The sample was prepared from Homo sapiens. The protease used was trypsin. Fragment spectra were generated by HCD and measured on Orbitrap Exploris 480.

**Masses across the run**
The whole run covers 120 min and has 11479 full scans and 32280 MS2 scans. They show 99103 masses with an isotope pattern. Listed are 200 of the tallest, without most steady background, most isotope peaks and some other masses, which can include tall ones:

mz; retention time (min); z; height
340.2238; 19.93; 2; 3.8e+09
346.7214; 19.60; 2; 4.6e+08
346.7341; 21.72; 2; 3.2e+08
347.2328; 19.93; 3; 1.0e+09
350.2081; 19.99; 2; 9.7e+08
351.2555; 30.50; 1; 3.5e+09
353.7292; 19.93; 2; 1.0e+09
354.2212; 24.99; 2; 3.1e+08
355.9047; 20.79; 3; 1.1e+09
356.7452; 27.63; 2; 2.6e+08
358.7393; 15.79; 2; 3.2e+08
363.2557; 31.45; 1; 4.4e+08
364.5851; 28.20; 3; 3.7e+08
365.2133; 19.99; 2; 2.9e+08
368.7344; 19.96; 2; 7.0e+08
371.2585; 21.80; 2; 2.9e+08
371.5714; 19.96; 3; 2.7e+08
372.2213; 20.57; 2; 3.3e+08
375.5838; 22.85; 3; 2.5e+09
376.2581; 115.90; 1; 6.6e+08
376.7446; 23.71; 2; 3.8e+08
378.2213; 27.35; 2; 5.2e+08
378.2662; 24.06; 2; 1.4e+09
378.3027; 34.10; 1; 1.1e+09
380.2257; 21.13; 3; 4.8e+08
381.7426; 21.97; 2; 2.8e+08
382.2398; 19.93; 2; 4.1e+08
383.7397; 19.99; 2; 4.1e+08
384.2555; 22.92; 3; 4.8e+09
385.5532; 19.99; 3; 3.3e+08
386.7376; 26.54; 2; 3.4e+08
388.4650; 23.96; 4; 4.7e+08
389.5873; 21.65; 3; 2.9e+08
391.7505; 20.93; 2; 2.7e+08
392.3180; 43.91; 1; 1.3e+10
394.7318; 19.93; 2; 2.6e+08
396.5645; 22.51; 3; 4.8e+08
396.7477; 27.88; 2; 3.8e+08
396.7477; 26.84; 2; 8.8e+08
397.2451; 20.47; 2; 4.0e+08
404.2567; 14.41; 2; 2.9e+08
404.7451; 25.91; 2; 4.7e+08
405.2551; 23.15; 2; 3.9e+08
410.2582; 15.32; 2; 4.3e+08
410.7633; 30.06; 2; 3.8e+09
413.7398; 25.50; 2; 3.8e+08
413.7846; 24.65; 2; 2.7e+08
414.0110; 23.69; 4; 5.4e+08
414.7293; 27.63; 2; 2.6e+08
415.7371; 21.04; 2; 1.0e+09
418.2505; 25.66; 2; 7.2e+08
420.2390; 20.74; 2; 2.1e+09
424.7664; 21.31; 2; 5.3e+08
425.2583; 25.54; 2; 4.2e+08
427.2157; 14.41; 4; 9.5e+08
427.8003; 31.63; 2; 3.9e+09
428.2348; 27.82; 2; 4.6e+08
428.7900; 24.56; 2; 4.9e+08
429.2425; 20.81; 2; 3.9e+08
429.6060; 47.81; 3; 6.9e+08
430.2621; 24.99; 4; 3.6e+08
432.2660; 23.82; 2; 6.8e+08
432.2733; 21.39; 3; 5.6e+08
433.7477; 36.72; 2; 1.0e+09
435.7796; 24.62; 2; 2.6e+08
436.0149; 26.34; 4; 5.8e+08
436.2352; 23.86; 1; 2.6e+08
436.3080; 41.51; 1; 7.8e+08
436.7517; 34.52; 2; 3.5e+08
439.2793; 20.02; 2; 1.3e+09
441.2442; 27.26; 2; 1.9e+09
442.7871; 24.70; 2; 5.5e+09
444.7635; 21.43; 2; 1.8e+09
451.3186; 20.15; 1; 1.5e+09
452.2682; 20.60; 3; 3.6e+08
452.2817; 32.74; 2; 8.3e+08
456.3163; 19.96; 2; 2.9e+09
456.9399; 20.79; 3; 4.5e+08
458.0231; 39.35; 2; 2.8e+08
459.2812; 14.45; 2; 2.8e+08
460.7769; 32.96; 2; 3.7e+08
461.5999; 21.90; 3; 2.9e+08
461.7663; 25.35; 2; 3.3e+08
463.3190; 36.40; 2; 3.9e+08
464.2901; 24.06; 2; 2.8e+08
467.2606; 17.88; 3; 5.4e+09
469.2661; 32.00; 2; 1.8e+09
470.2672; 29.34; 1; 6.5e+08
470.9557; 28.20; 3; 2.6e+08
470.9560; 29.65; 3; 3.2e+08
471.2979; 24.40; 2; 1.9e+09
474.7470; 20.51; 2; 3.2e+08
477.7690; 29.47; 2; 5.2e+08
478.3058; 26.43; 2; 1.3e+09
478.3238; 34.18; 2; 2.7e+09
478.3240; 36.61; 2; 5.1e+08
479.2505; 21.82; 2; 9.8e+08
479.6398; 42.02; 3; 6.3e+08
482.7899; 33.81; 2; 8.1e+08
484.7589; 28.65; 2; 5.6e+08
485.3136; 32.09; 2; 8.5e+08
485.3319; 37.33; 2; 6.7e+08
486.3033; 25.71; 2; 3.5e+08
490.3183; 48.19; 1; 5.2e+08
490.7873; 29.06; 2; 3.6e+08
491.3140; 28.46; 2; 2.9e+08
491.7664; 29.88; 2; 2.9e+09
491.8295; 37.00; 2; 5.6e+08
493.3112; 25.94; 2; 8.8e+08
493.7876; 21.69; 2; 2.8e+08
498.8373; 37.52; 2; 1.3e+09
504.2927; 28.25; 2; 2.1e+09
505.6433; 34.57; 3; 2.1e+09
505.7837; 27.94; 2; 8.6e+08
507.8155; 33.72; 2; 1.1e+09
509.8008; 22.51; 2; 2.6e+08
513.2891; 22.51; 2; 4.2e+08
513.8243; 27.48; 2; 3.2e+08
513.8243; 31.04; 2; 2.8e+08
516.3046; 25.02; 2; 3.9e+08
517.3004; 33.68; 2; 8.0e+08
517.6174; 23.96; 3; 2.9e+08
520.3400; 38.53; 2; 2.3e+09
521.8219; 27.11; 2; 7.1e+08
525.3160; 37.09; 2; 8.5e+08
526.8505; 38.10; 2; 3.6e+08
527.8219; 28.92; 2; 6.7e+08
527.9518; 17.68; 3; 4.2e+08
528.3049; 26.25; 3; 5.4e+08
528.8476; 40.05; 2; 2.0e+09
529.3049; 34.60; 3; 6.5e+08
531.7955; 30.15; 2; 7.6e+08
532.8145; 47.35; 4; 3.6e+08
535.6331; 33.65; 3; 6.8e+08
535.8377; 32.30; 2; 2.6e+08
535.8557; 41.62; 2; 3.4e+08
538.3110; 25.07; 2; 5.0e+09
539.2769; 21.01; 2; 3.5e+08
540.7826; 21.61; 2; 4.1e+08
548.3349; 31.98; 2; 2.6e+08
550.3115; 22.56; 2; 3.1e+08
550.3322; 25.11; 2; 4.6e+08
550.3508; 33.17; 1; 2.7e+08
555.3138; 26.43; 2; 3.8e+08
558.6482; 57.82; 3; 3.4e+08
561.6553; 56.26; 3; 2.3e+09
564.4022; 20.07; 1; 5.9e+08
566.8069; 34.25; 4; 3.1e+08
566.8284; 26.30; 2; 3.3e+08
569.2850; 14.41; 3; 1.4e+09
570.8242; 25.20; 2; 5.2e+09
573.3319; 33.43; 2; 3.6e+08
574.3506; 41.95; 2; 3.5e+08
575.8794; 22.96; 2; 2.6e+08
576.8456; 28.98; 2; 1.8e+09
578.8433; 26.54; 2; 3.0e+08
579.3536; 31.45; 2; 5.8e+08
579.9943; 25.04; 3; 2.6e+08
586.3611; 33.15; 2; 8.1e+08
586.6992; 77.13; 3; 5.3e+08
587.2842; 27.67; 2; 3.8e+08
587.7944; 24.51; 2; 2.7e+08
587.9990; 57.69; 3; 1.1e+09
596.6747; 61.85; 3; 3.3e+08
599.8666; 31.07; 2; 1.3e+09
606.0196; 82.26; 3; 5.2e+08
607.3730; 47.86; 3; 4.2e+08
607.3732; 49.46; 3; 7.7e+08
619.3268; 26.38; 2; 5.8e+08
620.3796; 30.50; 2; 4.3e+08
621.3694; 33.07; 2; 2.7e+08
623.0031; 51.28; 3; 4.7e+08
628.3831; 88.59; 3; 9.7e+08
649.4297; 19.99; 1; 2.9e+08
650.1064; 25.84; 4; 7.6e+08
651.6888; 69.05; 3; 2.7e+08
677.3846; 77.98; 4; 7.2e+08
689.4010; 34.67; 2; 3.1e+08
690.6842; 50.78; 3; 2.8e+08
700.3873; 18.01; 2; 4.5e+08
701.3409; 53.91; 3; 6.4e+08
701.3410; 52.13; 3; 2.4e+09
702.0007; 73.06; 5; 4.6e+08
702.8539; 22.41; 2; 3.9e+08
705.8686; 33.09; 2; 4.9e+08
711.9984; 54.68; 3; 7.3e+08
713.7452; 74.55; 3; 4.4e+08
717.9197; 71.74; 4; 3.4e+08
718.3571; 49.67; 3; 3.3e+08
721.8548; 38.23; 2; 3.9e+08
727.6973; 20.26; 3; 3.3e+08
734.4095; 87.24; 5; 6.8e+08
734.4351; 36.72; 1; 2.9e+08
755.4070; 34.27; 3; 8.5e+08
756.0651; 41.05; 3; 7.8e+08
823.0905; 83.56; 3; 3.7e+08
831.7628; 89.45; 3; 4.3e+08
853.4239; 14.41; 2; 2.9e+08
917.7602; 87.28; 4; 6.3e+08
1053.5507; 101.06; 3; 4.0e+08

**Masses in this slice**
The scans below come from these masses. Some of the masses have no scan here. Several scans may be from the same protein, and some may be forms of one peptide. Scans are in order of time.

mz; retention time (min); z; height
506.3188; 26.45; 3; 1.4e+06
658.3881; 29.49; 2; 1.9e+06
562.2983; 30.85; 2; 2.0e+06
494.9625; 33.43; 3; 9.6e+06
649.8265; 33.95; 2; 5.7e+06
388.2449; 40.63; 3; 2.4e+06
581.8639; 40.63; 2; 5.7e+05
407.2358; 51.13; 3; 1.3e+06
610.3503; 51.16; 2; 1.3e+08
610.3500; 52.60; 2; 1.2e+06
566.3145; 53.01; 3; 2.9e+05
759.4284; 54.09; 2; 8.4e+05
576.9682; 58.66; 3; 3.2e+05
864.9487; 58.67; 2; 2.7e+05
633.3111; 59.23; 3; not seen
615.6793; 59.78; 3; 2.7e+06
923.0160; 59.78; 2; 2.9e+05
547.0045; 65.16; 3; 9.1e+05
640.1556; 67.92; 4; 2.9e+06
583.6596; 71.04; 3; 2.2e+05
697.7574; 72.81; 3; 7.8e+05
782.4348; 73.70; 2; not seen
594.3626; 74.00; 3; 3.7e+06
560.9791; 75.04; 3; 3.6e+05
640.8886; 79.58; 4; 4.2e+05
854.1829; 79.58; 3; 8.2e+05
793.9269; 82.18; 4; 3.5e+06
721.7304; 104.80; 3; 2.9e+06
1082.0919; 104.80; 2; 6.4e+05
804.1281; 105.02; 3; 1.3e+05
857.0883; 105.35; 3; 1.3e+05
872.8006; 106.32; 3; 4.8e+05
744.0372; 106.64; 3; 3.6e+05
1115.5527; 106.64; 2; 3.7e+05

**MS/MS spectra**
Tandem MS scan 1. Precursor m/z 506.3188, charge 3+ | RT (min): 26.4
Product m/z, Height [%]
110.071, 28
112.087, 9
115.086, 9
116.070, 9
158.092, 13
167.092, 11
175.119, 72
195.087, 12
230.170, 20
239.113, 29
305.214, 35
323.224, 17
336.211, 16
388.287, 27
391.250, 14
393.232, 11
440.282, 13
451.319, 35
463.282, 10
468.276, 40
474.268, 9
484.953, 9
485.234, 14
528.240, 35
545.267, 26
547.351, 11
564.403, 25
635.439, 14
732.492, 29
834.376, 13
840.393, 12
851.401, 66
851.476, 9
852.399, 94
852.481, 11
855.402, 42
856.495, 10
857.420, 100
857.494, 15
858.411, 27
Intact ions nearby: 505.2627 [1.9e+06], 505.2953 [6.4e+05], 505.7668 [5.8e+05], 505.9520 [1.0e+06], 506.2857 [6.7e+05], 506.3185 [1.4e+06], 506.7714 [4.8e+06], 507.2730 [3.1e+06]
Labelled peaks:
m/z 451.319: y1
m/z 564.403: y2
m/z 635.439: y3
m/z 732.492: y4
m/z 239.113: b2
m/z 336.211: b3 2+
m/z 393.232: b4 2+
m/z 468.276: b6-H2O 2+
m/z 110.071: imm. H
m/z 305.214: whole tag
Potential peptides:
1. THK[TMTpro]NPALK[TMTpro] - firm, 99%
From: Adenylyl cyclase-associated protein 1 (CAP1, Q01518)

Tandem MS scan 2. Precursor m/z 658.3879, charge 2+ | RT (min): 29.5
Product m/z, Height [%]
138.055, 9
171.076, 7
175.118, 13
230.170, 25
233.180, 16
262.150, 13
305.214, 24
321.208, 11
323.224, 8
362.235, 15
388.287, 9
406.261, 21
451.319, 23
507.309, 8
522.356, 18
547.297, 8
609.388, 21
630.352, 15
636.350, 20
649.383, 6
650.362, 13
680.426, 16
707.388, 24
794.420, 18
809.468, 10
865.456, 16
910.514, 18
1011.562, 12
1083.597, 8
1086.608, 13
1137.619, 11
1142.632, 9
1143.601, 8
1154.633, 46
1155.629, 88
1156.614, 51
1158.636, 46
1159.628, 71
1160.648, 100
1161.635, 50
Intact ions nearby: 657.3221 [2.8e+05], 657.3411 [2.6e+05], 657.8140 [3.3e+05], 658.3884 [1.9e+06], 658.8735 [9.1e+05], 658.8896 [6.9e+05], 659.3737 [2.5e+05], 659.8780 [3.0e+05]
Labelled peaks:
m/z 451.319: y1
m/z 522.356: y2
m/z 609.388: y3
m/z 680.426: y4
m/z 809.468: y5
m/z 910.514: y6
m/z 406.261: b1
m/z 507.309: b2
m/z 636.350: b3
m/z 707.388: b4
m/z 794.420: b5
m/z 865.456: b6
m/z 649.383: p-H2O 2+
m/z 305.214: whole tag
Potential peptides:
1. [TMTpro]-TTEASAK[TMTpro] - firm, 99%
From: Cell migration-inducing and hyaluronan-binding protein (CEMIP, Q8WUJ3)

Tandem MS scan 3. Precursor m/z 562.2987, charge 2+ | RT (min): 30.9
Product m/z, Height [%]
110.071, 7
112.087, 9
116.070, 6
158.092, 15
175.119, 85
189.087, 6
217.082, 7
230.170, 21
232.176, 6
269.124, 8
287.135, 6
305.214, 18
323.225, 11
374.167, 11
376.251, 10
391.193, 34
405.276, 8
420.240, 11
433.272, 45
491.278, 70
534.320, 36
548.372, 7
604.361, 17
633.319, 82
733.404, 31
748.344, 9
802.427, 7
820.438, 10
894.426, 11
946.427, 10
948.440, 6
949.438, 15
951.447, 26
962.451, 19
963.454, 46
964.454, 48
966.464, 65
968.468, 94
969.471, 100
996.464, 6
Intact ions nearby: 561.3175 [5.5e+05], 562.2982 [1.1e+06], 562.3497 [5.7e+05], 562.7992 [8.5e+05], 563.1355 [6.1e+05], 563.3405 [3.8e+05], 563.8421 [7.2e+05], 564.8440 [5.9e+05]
Labelled peaks:
m/z 175.119: y1
m/z 391.193: y3
m/z 633.319: y5
m/z 748.344: y6
m/z 376.251: b1
m/z 491.278: b2
m/z 604.361: b3
m/z 733.404: b4
m/z 820.438: b5
m/z 158.092: y1-NH3
m/z 287.135: y2-NH3
m/z 374.167: y3-NH3
m/z 802.427: b5-H2O
m/z 112.087: imm. R-NH3
m/z 305.214: whole tag
Potential peptides:
1. [TMTpro]-ADLESQ[Deamidated]R - firm, 99%
From: Ras-related protein R-Ras (RRAS, P10301)

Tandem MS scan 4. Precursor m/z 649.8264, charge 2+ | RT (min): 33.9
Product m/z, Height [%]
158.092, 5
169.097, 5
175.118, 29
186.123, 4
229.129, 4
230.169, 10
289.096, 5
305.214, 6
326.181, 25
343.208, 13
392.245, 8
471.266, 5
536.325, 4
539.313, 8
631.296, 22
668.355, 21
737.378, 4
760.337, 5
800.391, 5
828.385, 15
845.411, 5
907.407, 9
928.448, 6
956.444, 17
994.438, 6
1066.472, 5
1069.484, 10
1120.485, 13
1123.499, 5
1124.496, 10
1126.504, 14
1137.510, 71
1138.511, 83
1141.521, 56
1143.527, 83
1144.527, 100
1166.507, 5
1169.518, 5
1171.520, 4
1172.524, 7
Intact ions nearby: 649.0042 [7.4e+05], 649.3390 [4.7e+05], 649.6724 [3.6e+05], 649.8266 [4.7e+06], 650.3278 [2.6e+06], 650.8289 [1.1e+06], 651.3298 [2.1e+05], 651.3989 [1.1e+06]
Labelled peaks:
m/z 175.118: y1
m/z 343.208: y3
m/z 471.266: y4
m/z 631.296: y5
m/z 760.337: y6
m/z 907.407: y7
m/z 392.245: b1
m/z 539.313: b2
m/z 668.355: b3
m/z 828.385: b4
m/z 956.444: b5
m/z 158.092: y1-NH3
m/z 229.129: y2-NH3
m/z 326.181: y3-NH3
m/z 800.391: a4
m/z 928.448: a5
m/z 305.214: whole tag
Potential peptides:
1. [TMTpro]-SFEC[Carbamidomethyl]QPAR - firm, 99%
From: Collagen alpha-1(VI) chain (COL6A1, P12109)

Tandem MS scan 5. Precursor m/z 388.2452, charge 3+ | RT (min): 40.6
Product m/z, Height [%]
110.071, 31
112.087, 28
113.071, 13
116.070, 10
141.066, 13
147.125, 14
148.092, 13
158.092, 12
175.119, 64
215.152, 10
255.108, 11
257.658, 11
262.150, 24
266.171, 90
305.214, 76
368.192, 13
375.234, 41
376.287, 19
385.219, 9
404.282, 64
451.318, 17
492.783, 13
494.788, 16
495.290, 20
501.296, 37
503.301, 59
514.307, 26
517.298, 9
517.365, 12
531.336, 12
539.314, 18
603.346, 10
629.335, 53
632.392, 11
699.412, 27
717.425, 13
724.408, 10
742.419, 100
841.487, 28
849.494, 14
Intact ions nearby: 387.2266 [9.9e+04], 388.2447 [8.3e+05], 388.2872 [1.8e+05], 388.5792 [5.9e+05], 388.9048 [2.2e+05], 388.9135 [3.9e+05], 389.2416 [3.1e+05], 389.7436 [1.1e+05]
Labelled peaks:
m/z 175.119: y1
m/z 262.150: y2
m/z 375.234: y3
m/z 531.336: y4
m/z 266.171: y4 2+
m/z 404.282: b1
m/z 517.365: b2
m/z 632.392: b3
m/z 158.092: y1-NH3
m/z 514.307: y4-NH3
m/z 257.658: y4-NH3 2+
m/z 629.335: y5-NH3
m/z 742.419: y6-NH3
m/z 376.287: a1
m/z 385.219: internal-IDR
m/z 112.087: imm. R-NH3
m/z 305.214: whole tag
Potential peptides:
1. [TMTpro]-VIDRLSR - firm, 99%
From: Collagen alpha-1(VI) chain (COL6A1, P12109)

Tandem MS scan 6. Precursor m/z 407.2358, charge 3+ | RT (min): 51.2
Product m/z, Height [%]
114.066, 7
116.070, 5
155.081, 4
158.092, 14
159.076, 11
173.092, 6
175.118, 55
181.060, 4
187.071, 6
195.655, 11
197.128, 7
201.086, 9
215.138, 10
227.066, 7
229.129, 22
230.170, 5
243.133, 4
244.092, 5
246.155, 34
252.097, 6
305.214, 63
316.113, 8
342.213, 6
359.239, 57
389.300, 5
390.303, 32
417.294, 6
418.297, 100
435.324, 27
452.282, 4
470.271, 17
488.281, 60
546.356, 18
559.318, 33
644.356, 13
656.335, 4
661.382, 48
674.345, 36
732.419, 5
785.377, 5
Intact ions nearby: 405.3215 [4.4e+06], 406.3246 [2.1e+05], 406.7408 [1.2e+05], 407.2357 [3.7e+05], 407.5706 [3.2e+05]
Labelled peaks:
m/z 175.118: y1
m/z 246.155: y2
m/z 359.239: y3
m/z 488.281: y4
m/z 559.318: y5
m/z 674.345: y6
m/z 418.297: b1
m/z 546.356: b2
m/z 661.382: b3
m/z 732.419: b4
m/z 158.092: y1-NH3
m/z 229.129: y2-NH3
m/z 342.213: y3-NH3
m/z 470.271: y4-H2O
m/z 656.335: y6-H2O
m/z 785.377: y7-NH3
m/z 644.356: b3-NH3
m/z 390.303: a1
m/z 159.076: internal-DA-CO
m/z 173.092: internal-AE-CO
m/z 187.071: internal-DA
m/z 201.086: internal-AE
m/z 215.138: internal-EI-CO
m/z 243.133: internal-EI
m/z 244.092: internal-QD
m/z 316.113: internal-DAE
m/z 305.214: whole tag
Potential peptides:
1. [TMTpro]-LQDAEIAR - firm, 99%
From: Protein S100-A6 (S100A6, P06703)

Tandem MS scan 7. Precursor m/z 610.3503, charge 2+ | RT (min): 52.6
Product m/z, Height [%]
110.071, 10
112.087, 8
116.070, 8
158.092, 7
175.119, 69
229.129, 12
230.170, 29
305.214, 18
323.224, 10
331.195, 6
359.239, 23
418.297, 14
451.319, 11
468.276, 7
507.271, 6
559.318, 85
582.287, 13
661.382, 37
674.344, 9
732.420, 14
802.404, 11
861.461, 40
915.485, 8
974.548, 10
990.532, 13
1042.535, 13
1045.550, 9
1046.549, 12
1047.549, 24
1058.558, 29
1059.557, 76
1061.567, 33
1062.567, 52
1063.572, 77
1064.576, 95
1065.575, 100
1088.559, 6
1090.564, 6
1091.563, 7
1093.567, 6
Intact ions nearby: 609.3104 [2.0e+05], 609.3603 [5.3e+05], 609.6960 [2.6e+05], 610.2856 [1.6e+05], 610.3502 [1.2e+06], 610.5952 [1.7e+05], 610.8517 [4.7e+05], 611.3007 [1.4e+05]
The same neutral mass as scan 6, at another charge. Shared peaks include that scan's b1, b3, b4, y1, y3, y5 and y6.
Labelled peaks:
m/z 175.119: y1
m/z 359.239: y3
m/z 559.318: y5
m/z 674.344: y6
m/z 802.404: y7
m/z 418.297: b1
m/z 661.382: b3
m/z 732.420: b4
m/z 861.461: b5
m/z 974.548: b6
m/z 158.092: y1-NH3
m/z 229.129: y2-NH3
m/z 112.087: imm. R-NH3
m/z 305.214: whole tag
Potential peptides:
1. [TMTpro]-LQDAEIAR - firm, 99%
From: Protein S100-A6 (S100A6, P06703)

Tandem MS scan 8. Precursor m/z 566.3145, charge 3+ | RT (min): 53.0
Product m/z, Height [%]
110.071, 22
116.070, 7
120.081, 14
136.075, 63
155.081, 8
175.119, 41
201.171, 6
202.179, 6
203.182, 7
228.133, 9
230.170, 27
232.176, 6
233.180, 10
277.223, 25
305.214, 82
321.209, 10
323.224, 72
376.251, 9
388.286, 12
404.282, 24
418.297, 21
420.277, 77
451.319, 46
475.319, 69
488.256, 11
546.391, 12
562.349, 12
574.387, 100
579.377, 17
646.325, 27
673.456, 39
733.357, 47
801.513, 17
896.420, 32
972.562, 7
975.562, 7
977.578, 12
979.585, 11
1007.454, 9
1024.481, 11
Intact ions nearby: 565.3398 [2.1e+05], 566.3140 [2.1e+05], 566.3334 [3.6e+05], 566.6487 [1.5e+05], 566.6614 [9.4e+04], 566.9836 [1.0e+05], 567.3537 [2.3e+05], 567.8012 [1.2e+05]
Labelled peaks:
m/z 175.119: y1
m/z 488.256: y4
m/z 646.325: y6
m/z 733.357: y7
m/z 896.420: y8
m/z 1024.481: y9
m/z 404.282: b1
m/z 475.319: b2
m/z 574.387: b3
m/z 673.456: b4
m/z 801.513: b5
m/z 1007.454: y9-NH3
m/z 546.391: a3
m/z 228.133: internal-VQ
m/z 136.075: imm. Y
m/z 305.214: whole tag
Potential peptides:
1. [TMTpro]-VAVVQYSGTGQQR - firm, 99%
From: Collagen alpha-1(VI) chain (COL6A1, P12109)

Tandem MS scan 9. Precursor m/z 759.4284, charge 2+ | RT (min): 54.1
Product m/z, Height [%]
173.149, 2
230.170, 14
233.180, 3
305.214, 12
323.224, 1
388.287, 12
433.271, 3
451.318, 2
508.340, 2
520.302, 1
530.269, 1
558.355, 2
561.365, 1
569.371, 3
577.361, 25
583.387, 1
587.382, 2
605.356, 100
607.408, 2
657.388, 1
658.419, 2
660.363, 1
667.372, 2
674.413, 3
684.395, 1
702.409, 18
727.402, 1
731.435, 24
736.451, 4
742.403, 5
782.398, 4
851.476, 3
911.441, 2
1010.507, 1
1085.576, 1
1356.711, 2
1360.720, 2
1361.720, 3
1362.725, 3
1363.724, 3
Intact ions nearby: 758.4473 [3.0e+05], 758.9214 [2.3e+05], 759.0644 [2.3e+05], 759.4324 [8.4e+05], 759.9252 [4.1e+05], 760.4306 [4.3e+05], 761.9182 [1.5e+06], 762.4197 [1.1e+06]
Labelled peaks:
m/z 451.318: y1
m/z 508.340: y2
m/z 607.408: y3
m/z 736.451: y4
m/z 851.476: y5
m/z 1085.576: y7
m/z 433.271: b1
m/z 520.302: b2
m/z 667.372: b3
m/z 782.398: b4
m/z 911.441: b5
m/z 1010.507: b6
m/z 305.214: whole tag
Potential peptides:
1. [TMTpro]-QSFN[Deamidated]EVGK[TMTpro] - good, 90%
From: Ras-related protein R-Ras (RRAS, P10301)

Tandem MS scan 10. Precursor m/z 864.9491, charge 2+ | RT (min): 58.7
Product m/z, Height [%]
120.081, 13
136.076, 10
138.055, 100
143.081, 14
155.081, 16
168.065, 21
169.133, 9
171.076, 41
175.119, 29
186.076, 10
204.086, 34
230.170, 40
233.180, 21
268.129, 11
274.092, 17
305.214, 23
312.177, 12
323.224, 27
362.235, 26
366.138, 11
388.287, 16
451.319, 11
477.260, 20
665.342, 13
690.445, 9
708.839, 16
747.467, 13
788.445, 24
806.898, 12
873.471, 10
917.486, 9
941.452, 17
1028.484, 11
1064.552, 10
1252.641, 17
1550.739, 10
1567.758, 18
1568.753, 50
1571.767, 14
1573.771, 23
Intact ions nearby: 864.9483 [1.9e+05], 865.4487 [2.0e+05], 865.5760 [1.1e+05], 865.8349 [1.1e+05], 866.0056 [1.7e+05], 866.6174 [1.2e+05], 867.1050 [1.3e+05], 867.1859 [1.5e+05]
Labelled peaks:
m/z 788.445: y4
m/z 917.486: y5
m/z 1064.552: y6
m/z 1252.641: y8
m/z 362.235: b1
m/z 477.260: b2
m/z 665.342: b4
m/z 941.452: b6
m/z 1028.484: b7
m/z 120.081: imm. F
m/z 136.076: imm. Y
m/z 305.214: whole tag
Potential peptides:
1. [TMTpro]-GDSTFESK[TMTpro]SY - firm, 99%
From: Fibrinogen alpha chain (FGA, P02671)

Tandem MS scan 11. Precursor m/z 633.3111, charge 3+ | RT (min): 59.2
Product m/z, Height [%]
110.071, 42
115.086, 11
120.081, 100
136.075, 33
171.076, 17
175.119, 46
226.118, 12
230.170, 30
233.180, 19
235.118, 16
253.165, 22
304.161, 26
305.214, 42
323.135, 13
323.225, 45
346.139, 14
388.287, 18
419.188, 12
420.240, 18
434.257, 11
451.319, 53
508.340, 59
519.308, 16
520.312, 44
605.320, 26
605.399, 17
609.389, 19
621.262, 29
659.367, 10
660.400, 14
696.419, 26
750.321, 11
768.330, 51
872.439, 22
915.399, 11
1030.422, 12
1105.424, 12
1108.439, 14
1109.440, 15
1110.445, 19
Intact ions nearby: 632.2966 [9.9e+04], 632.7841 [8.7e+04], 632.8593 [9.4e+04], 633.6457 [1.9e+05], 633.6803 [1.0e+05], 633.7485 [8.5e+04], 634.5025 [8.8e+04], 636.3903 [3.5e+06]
Labelled peaks:
m/z 451.319: y1
m/z 508.340: y2
m/z 609.389: y3
m/z 696.419: y4
m/z 235.118: b2
m/z 621.262: b6
m/z 768.330: b7
m/z 915.399: b8
m/z 1030.422: b9
m/z 750.321: b7-H2O
m/z 110.071: imm. H
m/z 120.081: imm. F
m/z 305.214: whole tag
Potential peptides:
1. HPDEAAFFDTASTGK[TMTpro] - firm, 99%
From: Fibrinogen alpha chain (FGA, P02671)

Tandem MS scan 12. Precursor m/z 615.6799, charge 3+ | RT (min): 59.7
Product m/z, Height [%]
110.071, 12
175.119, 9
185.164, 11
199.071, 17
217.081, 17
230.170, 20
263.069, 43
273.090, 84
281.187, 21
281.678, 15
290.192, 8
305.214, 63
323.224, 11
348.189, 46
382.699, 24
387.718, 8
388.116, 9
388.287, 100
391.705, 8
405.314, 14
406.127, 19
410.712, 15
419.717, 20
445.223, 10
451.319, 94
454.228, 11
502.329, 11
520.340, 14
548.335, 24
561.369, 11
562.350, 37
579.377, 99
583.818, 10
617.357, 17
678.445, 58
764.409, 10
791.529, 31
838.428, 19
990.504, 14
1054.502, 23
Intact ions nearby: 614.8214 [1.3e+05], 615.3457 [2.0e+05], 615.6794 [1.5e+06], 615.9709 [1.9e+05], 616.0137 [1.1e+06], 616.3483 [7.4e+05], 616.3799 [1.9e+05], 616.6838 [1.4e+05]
Labelled peaks:
m/z 451.319: y1
m/z 579.377: y2
m/z 290.192: y2 2+
m/z 678.445: y3
m/z 791.529: y4
m/z 406.127: b3
m/z 838.428: b4
m/z 419.717: b4 2+
m/z 1054.502: b6
m/z 561.369: y2-H2O
m/z 562.350: y2-NH3
m/z 281.678: y2-NH3 2+
m/z 273.090: b2-H2O
m/z 388.116: b3-H2O
m/z 410.712: b4-H2O 2+
m/z 454.228: b5-H2O 2+
m/z 990.504: b6-CH4SO
m/z 199.071: internal-SE-H2O
m/z 217.081: internal-SE
m/z 263.069: internal-M[Oxidation]D
m/z 502.329: internal-K[TMTpro]S-H2O
m/z 520.340: internal-K[TMTpro]S
m/z 548.335: internal-DK[TMTpro]
m/z 764.409: internal-DK[TMTpro]SE
m/z 305.214: whole tag
Potential peptides:
1. [Acetyl]-TM[Oxidation]DK[TMTpro]SELVQK[TMTpro] - firm, 99%
From: 14-3-3 protein beta/alpha (YWHAB, P31946)

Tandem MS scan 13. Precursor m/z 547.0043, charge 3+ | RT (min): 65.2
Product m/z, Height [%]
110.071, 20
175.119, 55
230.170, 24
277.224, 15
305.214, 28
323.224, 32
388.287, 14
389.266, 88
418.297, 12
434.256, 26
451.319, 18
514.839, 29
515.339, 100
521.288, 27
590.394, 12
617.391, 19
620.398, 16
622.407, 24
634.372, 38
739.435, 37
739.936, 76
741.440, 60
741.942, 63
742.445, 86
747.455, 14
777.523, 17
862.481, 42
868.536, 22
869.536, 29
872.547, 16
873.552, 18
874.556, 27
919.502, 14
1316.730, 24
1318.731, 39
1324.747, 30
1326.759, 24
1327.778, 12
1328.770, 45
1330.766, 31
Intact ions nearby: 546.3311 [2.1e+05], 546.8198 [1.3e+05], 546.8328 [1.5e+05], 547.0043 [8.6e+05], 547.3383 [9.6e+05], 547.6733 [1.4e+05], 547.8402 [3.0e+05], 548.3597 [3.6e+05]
Labelled peaks:
m/z 175.119: y1
m/z 777.523: y4
m/z 389.266: y4 2+
m/z 434.256: b1
m/z 521.288: b2
m/z 634.372: b3
m/z 747.455: b4
m/z 862.481: b5
m/z 919.502: b6
m/z 590.394: y2-NH3
m/z 305.214: whole tag
Potential peptides:
1. [TMTpro]-ESILDGLK[TMTpro]R - fair, 65%
2. [TMTpro]-ESLIDGIK[TMTpro]R - speculative, 30%
From: S-adenosylhomocysteine hydrolase-like protein 1 (AHCYL1, O43865) (or a close relative)

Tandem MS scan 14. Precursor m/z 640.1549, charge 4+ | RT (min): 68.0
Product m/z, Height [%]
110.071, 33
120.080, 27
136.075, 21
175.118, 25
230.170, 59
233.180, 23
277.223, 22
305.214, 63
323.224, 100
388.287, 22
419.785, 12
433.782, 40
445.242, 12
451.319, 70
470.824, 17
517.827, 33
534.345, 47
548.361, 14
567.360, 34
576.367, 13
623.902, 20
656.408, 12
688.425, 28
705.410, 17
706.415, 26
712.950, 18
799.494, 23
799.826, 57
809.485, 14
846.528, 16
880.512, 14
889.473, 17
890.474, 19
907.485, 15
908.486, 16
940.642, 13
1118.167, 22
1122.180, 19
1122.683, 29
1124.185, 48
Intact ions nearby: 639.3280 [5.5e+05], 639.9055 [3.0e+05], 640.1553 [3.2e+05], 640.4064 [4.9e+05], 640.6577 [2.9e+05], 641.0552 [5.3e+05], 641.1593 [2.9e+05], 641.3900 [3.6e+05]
Labelled peaks:
m/z 451.319: y1
m/z 940.642: y3
m/z 470.824: y3 2+
m/z 656.408: y6 2+
m/z 712.950: y7 2+
m/z 846.528: y10 2+
m/z 433.782: b2 2+
m/z 517.827: b4 2+
m/z 567.360: b5 2+
m/z 623.902: b6 2+
m/z 688.425: b7 2+
m/z 809.485: b9 2+
m/z 305.214: whole tag
Potential peptides:
1. [TMTpro]-K[TMTpro]EPAVLELEGK[TMTpro]K[TMTpro] - firm, 99%
From: Adenylyl cyclase-associated protein 1 (CAP1, Q01518)

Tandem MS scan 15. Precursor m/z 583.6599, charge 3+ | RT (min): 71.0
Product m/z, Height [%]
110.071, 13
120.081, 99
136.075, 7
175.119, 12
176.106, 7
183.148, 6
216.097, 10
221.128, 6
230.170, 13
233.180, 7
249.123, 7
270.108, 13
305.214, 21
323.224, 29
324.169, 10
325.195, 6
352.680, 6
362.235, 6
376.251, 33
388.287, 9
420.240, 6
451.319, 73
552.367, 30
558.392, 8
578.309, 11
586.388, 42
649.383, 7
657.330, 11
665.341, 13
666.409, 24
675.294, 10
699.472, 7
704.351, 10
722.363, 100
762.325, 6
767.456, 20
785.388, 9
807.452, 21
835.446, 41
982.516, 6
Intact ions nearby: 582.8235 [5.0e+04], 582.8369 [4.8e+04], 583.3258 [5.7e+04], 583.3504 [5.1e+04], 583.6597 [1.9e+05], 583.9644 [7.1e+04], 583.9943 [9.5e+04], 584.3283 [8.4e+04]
Labelled peaks:
m/z 451.319: y1
m/z 552.367: y2
m/z 666.409: y3
m/z 767.456: y4
m/z 362.235: b1
m/z 578.309: b3
m/z 665.341: b4
m/z 722.363: b5
m/z 835.446: b6
m/z 982.516: b7
m/z 649.383: y3-NH3
m/z 325.195: y3-NH3 2+
m/z 704.351: b5-H2O
m/z 807.452: a6
m/z 216.097: internal-TN
m/z 221.128: internal-FT-CO
m/z 249.123: internal-FT
m/z 120.081: imm. F
m/z 305.214: whole tag
Potential peptides:
1. [TMTpro]-GSESGIFTNTK[TMTpro] - firm, 99%
From: Fibrinogen alpha chain (FGA, P02671)

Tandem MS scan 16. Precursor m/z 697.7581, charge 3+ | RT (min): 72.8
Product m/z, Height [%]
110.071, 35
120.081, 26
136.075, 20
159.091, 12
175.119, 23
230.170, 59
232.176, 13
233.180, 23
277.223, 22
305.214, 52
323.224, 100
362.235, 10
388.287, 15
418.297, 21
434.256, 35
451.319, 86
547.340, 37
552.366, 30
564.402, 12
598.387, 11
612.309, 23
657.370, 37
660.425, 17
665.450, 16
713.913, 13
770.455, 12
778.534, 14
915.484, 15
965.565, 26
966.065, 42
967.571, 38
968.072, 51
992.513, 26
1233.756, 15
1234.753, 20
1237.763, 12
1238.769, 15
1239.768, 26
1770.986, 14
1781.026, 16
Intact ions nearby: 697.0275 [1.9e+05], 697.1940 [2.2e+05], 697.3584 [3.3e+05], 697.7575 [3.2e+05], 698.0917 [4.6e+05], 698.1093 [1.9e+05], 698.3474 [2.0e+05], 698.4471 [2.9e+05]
Labelled peaks:
m/z 451.319: y1
m/z 552.366: y2
m/z 665.450: y3
m/z 778.534: y4
m/z 434.256: b1
m/z 657.370: b6 2+
m/z 713.913: b7 2+
m/z 770.455: b8 2+
m/z 120.081: imm. F
m/z 305.214: whole tag
Potential peptides:
1. [TMTpro]-EGQFK[TMTpro]DIITK[TMTpro] - firm, 99%
From: Clathrin heavy chain 1 (CLTC, Q00610) (or a close relative)

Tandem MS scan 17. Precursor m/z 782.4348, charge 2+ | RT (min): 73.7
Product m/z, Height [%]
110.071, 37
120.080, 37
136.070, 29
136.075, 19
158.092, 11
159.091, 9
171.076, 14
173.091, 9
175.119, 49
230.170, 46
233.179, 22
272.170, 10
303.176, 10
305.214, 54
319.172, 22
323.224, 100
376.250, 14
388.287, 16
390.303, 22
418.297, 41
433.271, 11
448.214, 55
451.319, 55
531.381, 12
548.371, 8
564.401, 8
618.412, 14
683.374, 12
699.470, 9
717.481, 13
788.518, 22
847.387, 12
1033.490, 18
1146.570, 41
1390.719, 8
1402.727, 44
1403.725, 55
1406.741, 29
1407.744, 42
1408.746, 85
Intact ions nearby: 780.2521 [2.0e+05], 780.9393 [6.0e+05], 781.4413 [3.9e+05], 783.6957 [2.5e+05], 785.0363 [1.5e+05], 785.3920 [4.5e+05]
Labelled peaks:
m/z 175.119: y1
m/z 319.172: y3
m/z 448.214: y4
m/z 847.387: y8
m/z 1033.490: y10
m/z 1146.570: y11
m/z 418.297: b1
m/z 531.381: b2
m/z 618.412: b3
m/z 717.481: b4
m/z 788.518: b5
m/z 158.092: y1-NH3
m/z 699.470: b4-H2O
m/z 390.303: a1
m/z 305.214: whole tag
Potential peptides:
1. [TMTpro]-ILSVAVNDEGSR - firm, 99%
From: Cell migration-inducing and hyaluronan-binding protein (CEMIP, Q8WUJ3)

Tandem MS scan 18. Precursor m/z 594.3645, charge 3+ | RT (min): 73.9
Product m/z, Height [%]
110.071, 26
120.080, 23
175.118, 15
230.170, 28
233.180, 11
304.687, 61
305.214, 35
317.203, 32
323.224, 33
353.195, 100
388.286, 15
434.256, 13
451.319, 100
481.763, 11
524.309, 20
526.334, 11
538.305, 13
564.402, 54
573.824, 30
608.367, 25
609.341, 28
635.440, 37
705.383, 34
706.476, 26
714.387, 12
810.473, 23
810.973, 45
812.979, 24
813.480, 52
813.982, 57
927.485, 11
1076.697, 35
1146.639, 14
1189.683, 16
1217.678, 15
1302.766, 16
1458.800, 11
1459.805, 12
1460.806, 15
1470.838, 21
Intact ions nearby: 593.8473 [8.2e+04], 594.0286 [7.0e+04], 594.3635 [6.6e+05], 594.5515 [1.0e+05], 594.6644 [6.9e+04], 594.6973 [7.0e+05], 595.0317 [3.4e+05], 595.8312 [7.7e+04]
Labelled peaks:
m/z 451.319: y1
m/z 564.402: y2
m/z 635.440: y3
m/z 706.476: y4
m/z 1076.697: y8
m/z 434.256: b1
m/z 705.383: b3
m/z 353.195: b3 2+
m/z 481.763: b6 2+
m/z 538.305: b7 2+
m/z 1146.639: b8
m/z 573.824: b8 2+
m/z 1217.678: b9
m/z 609.341: b9 2+
m/z 1189.683: a9
m/z 305.214: whole tag
Potential peptides:
1. [TMTpro]-ERN[Deamidated]GLSLAALK[TMTpro] - firm, 99%
From: Histone H1.5 (H1-5, P16401)

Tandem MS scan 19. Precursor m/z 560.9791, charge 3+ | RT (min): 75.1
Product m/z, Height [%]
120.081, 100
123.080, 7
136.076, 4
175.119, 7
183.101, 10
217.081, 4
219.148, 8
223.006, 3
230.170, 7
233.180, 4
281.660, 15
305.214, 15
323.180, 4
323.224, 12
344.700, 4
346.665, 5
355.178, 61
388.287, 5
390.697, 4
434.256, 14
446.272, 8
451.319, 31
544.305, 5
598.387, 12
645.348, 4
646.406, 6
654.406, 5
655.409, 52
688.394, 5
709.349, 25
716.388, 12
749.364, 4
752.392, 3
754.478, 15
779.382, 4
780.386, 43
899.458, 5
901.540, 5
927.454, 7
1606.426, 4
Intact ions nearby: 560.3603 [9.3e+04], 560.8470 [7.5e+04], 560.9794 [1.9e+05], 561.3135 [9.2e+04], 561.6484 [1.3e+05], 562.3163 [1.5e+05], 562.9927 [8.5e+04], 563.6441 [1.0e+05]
Labelled peaks:
m/z 451.319: y1
m/z 598.387: y2
m/z 655.409: y3
m/z 754.478: y4
m/z 901.540: y5
m/z 434.256: b1
m/z 709.349: b3
m/z 780.386: b4
m/z 927.454: b5
m/z 544.305: b2-H2O
m/z 645.348: b3-CH4SO
m/z 716.388: b4-CH4SO
m/z 752.392: a4
m/z 899.458: a5
m/z 120.081: imm. F
m/z 305.214: whole tag
Potential peptides:
1. [TMTpro]-EQM[Oxidation]AFVGFK[TMTpro] - firm, 99%
From: Cell migration-inducing and hyaluronan-binding protein (CEMIP, Q8WUJ3)

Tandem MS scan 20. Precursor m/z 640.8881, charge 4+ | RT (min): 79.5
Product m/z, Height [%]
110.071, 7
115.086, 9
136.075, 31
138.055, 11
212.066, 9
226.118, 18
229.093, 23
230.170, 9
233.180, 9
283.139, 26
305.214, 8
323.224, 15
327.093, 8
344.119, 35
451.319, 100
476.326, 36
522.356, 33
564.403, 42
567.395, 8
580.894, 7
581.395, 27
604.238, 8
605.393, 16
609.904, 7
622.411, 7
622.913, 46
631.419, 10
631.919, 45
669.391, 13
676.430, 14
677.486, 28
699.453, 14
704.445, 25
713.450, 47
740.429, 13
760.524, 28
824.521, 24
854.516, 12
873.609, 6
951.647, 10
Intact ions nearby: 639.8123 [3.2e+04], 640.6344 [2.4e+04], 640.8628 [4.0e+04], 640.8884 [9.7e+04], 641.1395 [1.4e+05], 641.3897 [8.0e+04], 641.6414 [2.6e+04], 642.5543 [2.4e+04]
Labelled peaks:
m/z 451.319: y1
m/z 522.356: y2
m/z 669.391: y3
m/z 740.429: y4
m/z 951.647: b3
m/z 476.326: b3 2+
m/z 581.395: b5 2+
m/z 631.919: b6 2+
m/z 713.450: b7 2+
m/z 854.516: b10 2+
m/z 605.393: y3-CH4SO
m/z 676.430: y4-CH4SO
m/z 622.913: b6-H2O 2+
m/z 704.445: b7-H2O 2+
m/z 226.118: internal-PQ
m/z 283.139: internal-PQG
m/z 136.075: imm. Y
m/z 305.214: whole tag
Potential peptides:
1. [TMTpro]-K[TMTpro]LTPITYPQGLAM[Oxidation]AK[TMTpro] - firm, 99%
From: Ras-related C3 botulinum toxin substrate 1 (RAC1, P63000)

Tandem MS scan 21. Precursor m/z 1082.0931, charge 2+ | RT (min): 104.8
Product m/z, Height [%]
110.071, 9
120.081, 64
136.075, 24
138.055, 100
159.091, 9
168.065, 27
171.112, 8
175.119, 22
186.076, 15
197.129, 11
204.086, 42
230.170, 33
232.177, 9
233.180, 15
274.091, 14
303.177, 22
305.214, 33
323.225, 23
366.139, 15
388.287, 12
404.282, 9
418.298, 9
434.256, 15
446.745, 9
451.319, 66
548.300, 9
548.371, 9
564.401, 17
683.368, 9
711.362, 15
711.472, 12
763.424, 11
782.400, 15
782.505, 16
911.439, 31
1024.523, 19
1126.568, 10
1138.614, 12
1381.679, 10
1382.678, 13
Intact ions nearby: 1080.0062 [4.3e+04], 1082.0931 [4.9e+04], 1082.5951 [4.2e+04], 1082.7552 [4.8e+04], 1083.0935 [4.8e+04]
Labelled peaks:
m/z 451.319: y1
m/z 564.401: y2
m/z 711.472: y3
m/z 782.505: y4
m/z 434.256: b1
m/z 548.300: b2
m/z 711.362: b3
m/z 782.400: b4
m/z 911.439: b5
m/z 1024.523: b6
m/z 1381.679: b9
m/z 683.368: a3
m/z 120.081: imm. F
m/z 136.075: imm. Y
m/z 305.214: whole tag
m/z 1382.678: b9 iso1
Potential peptides:
1. [TMTpro]-ENYAELLEDAFLK[TMTpro] - firm, 99%
From: Collagen alpha-1(VI) chain (COL6A1, P12109)

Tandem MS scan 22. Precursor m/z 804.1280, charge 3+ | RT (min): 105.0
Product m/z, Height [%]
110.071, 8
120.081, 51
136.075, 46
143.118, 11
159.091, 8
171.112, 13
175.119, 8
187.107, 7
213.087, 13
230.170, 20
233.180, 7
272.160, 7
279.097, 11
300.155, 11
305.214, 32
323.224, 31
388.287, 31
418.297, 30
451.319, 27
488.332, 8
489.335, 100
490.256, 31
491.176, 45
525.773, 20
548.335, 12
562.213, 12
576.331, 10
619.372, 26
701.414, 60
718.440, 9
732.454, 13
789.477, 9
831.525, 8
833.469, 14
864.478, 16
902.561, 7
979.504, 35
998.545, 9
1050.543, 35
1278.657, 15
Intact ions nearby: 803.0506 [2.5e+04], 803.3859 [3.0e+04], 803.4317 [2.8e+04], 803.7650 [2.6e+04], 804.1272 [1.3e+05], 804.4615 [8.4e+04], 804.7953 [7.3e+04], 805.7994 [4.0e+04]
Labelled peaks:
m/z 418.297: b1
m/z 489.335: b2
m/z 701.414: b4
m/z 864.478: b5
m/z 979.504: b6
m/z 1050.543: b7
m/z 1278.657: b9
m/z 998.545: b13 2+
m/z 300.155: internal-DAL
m/z 491.176: internal-PDYD
m/z 562.213: internal-PDYDA
m/z 619.372: internal-AN[Deamidated]K[TMTpro]
m/z 718.440: internal-VAN[Deamidated]K[TMTpro]
m/z 732.454: internal-AN[Deamidated]K[TMTpro]I
m/z 136.075: imm. Y
m/z 305.214: whole tag
Potential peptides:
1. [TMTpro]-LAPDYDALDVAN[Deamidated]K[TMTpro]IGII - good, 90%
From: Large ribosomal subunit protein uL23 (RPL23A, P62750)

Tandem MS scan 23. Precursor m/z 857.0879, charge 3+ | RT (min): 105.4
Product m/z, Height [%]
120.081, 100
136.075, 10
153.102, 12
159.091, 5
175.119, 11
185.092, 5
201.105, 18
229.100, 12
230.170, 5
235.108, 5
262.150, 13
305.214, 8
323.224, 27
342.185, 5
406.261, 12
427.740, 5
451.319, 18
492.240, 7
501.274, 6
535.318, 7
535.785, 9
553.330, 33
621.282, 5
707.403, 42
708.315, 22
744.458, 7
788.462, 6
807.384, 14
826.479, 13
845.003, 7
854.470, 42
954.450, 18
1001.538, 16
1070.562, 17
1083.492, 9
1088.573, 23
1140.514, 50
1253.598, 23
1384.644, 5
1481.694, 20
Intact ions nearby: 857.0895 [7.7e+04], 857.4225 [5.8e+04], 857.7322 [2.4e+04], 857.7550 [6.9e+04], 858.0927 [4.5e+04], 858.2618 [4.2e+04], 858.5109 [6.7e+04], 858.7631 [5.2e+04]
Labelled peaks:
m/z 175.119: y1
m/z 262.150: y2
m/z 492.240: y4
m/z 621.282: y5
m/z 708.315: y6
m/z 807.384: y7
m/z 954.450: y8
m/z 1083.492: y9
m/z 1140.514: y10
m/z 1253.598: y11
m/z 1384.644: y12
m/z 1481.694: y13
m/z 406.261: b1
m/z 553.330: b2
m/z 707.403: b4
m/z 854.470: b5
m/z 1001.538: b6
m/z 1088.573: b7
m/z 535.318: b2-H2O
m/z 1070.562: b7-H2O
m/z 826.479: a5
m/z 185.092: internal-SP
m/z 201.105: internal-PM-CO
m/z 229.100: internal-PM
m/z 235.108: internal-FS
m/z 342.185: internal-PML
m/z 120.081: imm. F
m/z 305.214: whole tag
Potential peptides:
1. [TMTpro]-TFPGFFSPMLGEFVSETESR - firm, 99%
From: Fibrinogen alpha chain (FGA, P02671)

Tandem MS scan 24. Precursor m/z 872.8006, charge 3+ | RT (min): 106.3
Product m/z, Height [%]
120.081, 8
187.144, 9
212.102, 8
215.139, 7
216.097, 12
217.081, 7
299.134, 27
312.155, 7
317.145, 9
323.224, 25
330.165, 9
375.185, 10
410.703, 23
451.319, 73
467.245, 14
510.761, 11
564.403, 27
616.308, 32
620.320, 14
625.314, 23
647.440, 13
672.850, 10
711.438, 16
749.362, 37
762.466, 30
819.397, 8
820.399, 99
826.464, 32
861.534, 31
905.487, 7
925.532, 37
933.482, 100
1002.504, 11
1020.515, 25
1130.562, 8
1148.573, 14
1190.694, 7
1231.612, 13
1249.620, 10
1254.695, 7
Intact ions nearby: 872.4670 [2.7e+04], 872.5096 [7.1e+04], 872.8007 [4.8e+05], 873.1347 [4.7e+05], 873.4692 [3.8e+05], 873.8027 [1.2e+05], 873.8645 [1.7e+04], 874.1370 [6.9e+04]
Labelled peaks:
m/z 451.319: y1
m/z 564.403: y2
m/z 711.438: y3
m/z 826.464: y4
m/z 925.532: y5
m/z 1254.695: y8
m/z 620.320: b3
m/z 749.362: b4
m/z 820.399: b5
m/z 933.482: b6
m/z 1020.515: b7
m/z 1148.573: b8
m/z 1249.620: b9
m/z 647.440: y3-CH4SO
m/z 762.466: y4-CH4SO
m/z 861.534: y5-CH4SO
m/z 1190.694: y8-CH4SO
m/z 1002.504: b7-H2O
m/z 1130.562: b8-H2O
m/z 1231.612: b9-H2O
m/z 905.487: a6
m/z 187.144: internal-TI-CO
m/z 215.139: internal-TI
m/z 216.097: internal-SQ
m/z 217.081: internal-DT
m/z 299.134: internal-SQT-H2O
m/z 312.155: internal-TID-H2O
m/z 317.145: internal-SQT
m/z 330.165: internal-TID
Potential peptides:
1. [TMTpro]-DAEEAISQTIDTIVDM[Oxidation]IK[TMTpro] - firm, 99%
From: Collagen alpha-1(VI) chain (COL6A1, P12109)

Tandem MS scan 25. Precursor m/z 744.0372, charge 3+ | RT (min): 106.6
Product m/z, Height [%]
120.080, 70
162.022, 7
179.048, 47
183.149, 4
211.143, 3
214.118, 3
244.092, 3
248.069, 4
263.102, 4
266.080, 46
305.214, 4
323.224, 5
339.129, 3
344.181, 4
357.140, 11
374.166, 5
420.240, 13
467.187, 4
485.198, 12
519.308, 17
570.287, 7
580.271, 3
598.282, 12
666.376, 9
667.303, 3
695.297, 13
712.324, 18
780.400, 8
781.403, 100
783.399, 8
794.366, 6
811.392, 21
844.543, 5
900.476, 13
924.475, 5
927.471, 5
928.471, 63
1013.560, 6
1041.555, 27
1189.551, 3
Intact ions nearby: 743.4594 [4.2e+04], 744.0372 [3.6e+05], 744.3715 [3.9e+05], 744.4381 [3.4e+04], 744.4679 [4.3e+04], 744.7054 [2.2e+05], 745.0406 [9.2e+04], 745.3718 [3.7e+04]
Labelled peaks:
m/z 179.048: y1
m/z 266.080: y2
m/z 1189.551: y11
m/z 420.240: b1
m/z 519.308: b2
m/z 666.376: b3
m/z 781.403: b4
m/z 928.471: b5
m/z 1041.555: b6
m/z 248.069: y2-H2O
m/z 900.476: a5
m/z 1013.560: a6
m/z 183.149: internal-IP-CO
m/z 211.143: internal-IP
m/z 214.118: internal-NV
m/z 244.092: internal-DQ
m/z 263.102: internal-FD
m/z 357.140: internal-PGSD
m/z 485.198: internal-PGSDQ
m/z 598.282: internal-PGSDQL
m/z 120.080: imm. F
m/z 305.214: whole tag
Potential peptides:
1. [TMTpro]-DVFDFIPGSDQLNVISC[Carbamidomethyl] - firm, 99%
From: Collagen alpha-1(VI) chain (COL6A1, P12109)

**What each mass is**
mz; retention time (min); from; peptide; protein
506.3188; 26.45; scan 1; THK[TMTpro]NPALK[TMTpro]; CAP1
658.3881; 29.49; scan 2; [TMTpro]-TTEASAK[TMTpro]; CEMIP
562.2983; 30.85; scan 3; [TMTpro]-ADLESQ[Deamidated]R; RRAS
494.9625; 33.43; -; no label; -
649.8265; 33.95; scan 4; [TMTpro]-SFEC[Carbamidomethyl]QPAR; COL6A1
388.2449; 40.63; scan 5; [TMTpro]-VIDRLSR; COL6A1
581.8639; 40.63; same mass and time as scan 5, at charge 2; [TMTpro]-VIDRLSR; COL6A1
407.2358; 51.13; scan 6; [TMTpro]-LQDAEIAR; S100A6
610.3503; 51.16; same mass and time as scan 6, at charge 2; [TMTpro]-LQDAEIAR; S100A6
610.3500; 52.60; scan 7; [TMTpro]-LQDAEIAR; S100A6
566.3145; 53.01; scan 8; [TMTpro]-VAVVQYSGTGQQR; COL6A1
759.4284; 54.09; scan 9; [TMTpro]-QSFN[Deamidated]EVGK[TMTpro]; RRAS
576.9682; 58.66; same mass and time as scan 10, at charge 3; [TMTpro]-GDSTFESK[TMTpro]SY; FGA
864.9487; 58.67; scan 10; [TMTpro]-GDSTFESK[TMTpro]SY; FGA
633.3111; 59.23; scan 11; HPDEAAFFDTASTGK[TMTpro]; FGA
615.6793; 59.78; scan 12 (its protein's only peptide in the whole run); [Acetyl]-TM[Oxidation]DK[TMTpro]SELVQK[TMTpro]; YWHAB (rests on one peptide)
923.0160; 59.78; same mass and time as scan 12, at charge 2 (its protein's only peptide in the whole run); [Acetyl]-TM[Oxidation]DK[TMTpro]SELVQK[TMTpro]; YWHAB (rests on one peptide)
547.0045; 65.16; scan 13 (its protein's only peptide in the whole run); [TMTpro]-ESILDGLK[TMTpro]R (I or L uncertain); AHCYL1 (or a close relative) (rests on one peptide)
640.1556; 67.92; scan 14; [TMTpro]-K[TMTpro]EPAVLELEGK[TMTpro]K[TMTpro]; CAP1
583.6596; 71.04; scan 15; [TMTpro]-GSESGIFTNTK[TMTpro]; FGA
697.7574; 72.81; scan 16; [TMTpro]-EGQFK[TMTpro]DIITK[TMTpro]; CLTC (or a close relative)
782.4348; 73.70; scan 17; [TMTpro]-ILSVAVNDEGSR; CEMIP
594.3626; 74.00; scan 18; [TMTpro]-ERN[Deamidated]GLSLAALK[TMTpro]; H1-5
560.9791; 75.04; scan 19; [TMTpro]-EQM[Oxidation]AFVGFK[TMTpro]; CEMIP
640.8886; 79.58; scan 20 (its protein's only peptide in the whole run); [TMTpro]-K[TMTpro]LTPITYPQGLAM[Oxidation]AK[TMTpro]; RAC1 (rests on one peptide)
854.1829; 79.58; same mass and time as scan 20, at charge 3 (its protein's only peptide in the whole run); [TMTpro]-K[TMTpro]LTPITYPQGLAM[Oxidation]AK[TMTpro]; RAC1 (rests on one peptide)
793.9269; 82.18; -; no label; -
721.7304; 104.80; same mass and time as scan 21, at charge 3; [TMTpro]-ENYAELLEDAFLK[TMTpro]; COL6A1
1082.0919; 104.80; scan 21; [TMTpro]-ENYAELLEDAFLK[TMTpro]; COL6A1
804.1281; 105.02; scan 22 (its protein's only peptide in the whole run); [TMTpro]-LAPDYDALDVAN[Deamidated]K[TMTpro]IGII; RPL23A (rests on one peptide)
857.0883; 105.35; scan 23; [TMTpro]-TFPGFFSPMLGEFVSETESR; FGA
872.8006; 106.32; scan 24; [TMTpro]-DAEEAISQTIDTIVDM[Oxidation]IK[TMTpro]; COL6A1
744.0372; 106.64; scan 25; [TMTpro]-DVFDFIPGSDQLNVISC[Carbamidomethyl]; COL6A1
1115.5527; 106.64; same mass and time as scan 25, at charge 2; [TMTpro]-DVFDFIPGSDQLNVISC[Carbamidomethyl]; COL6A1

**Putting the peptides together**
- Scans 1 and 14: 2 peptides of Adenylyl cyclase-associated protein 1 (CAP1, Q01518). These scans cover residues 280-287 and 317-328 of its 475 residues.
- Scans 2, 17 and 19: 3 peptides of Cell migration-inducing and hyaluronan-binding protein (CEMIP, Q8WUJ3). These scans cover residues 231-242, 745-751 and 1320-1328 of its 1361 residues.
- Scans 3 and 9: 2 peptides of Ras-related protein R-Ras (RRAS, P10301). These scans cover residues 114-121 and 144-150 of its 218 residues.
- Scans 4, 5, 8, 21, 24 and 25: 6 peptides of Collagen alpha-1(VI) chain (COL6A1, P12109). These scans cover residues 223-240, 249-256, 641-647, 758-774, 791-803 and 873-885 of its 1028 residues.
- Scans 10, 11, 15 and 23: 4 peptides of Fibrinogen alpha chain (FGA, P02671). These scans cover residues 513-558 and 592-601 of its 866 residues.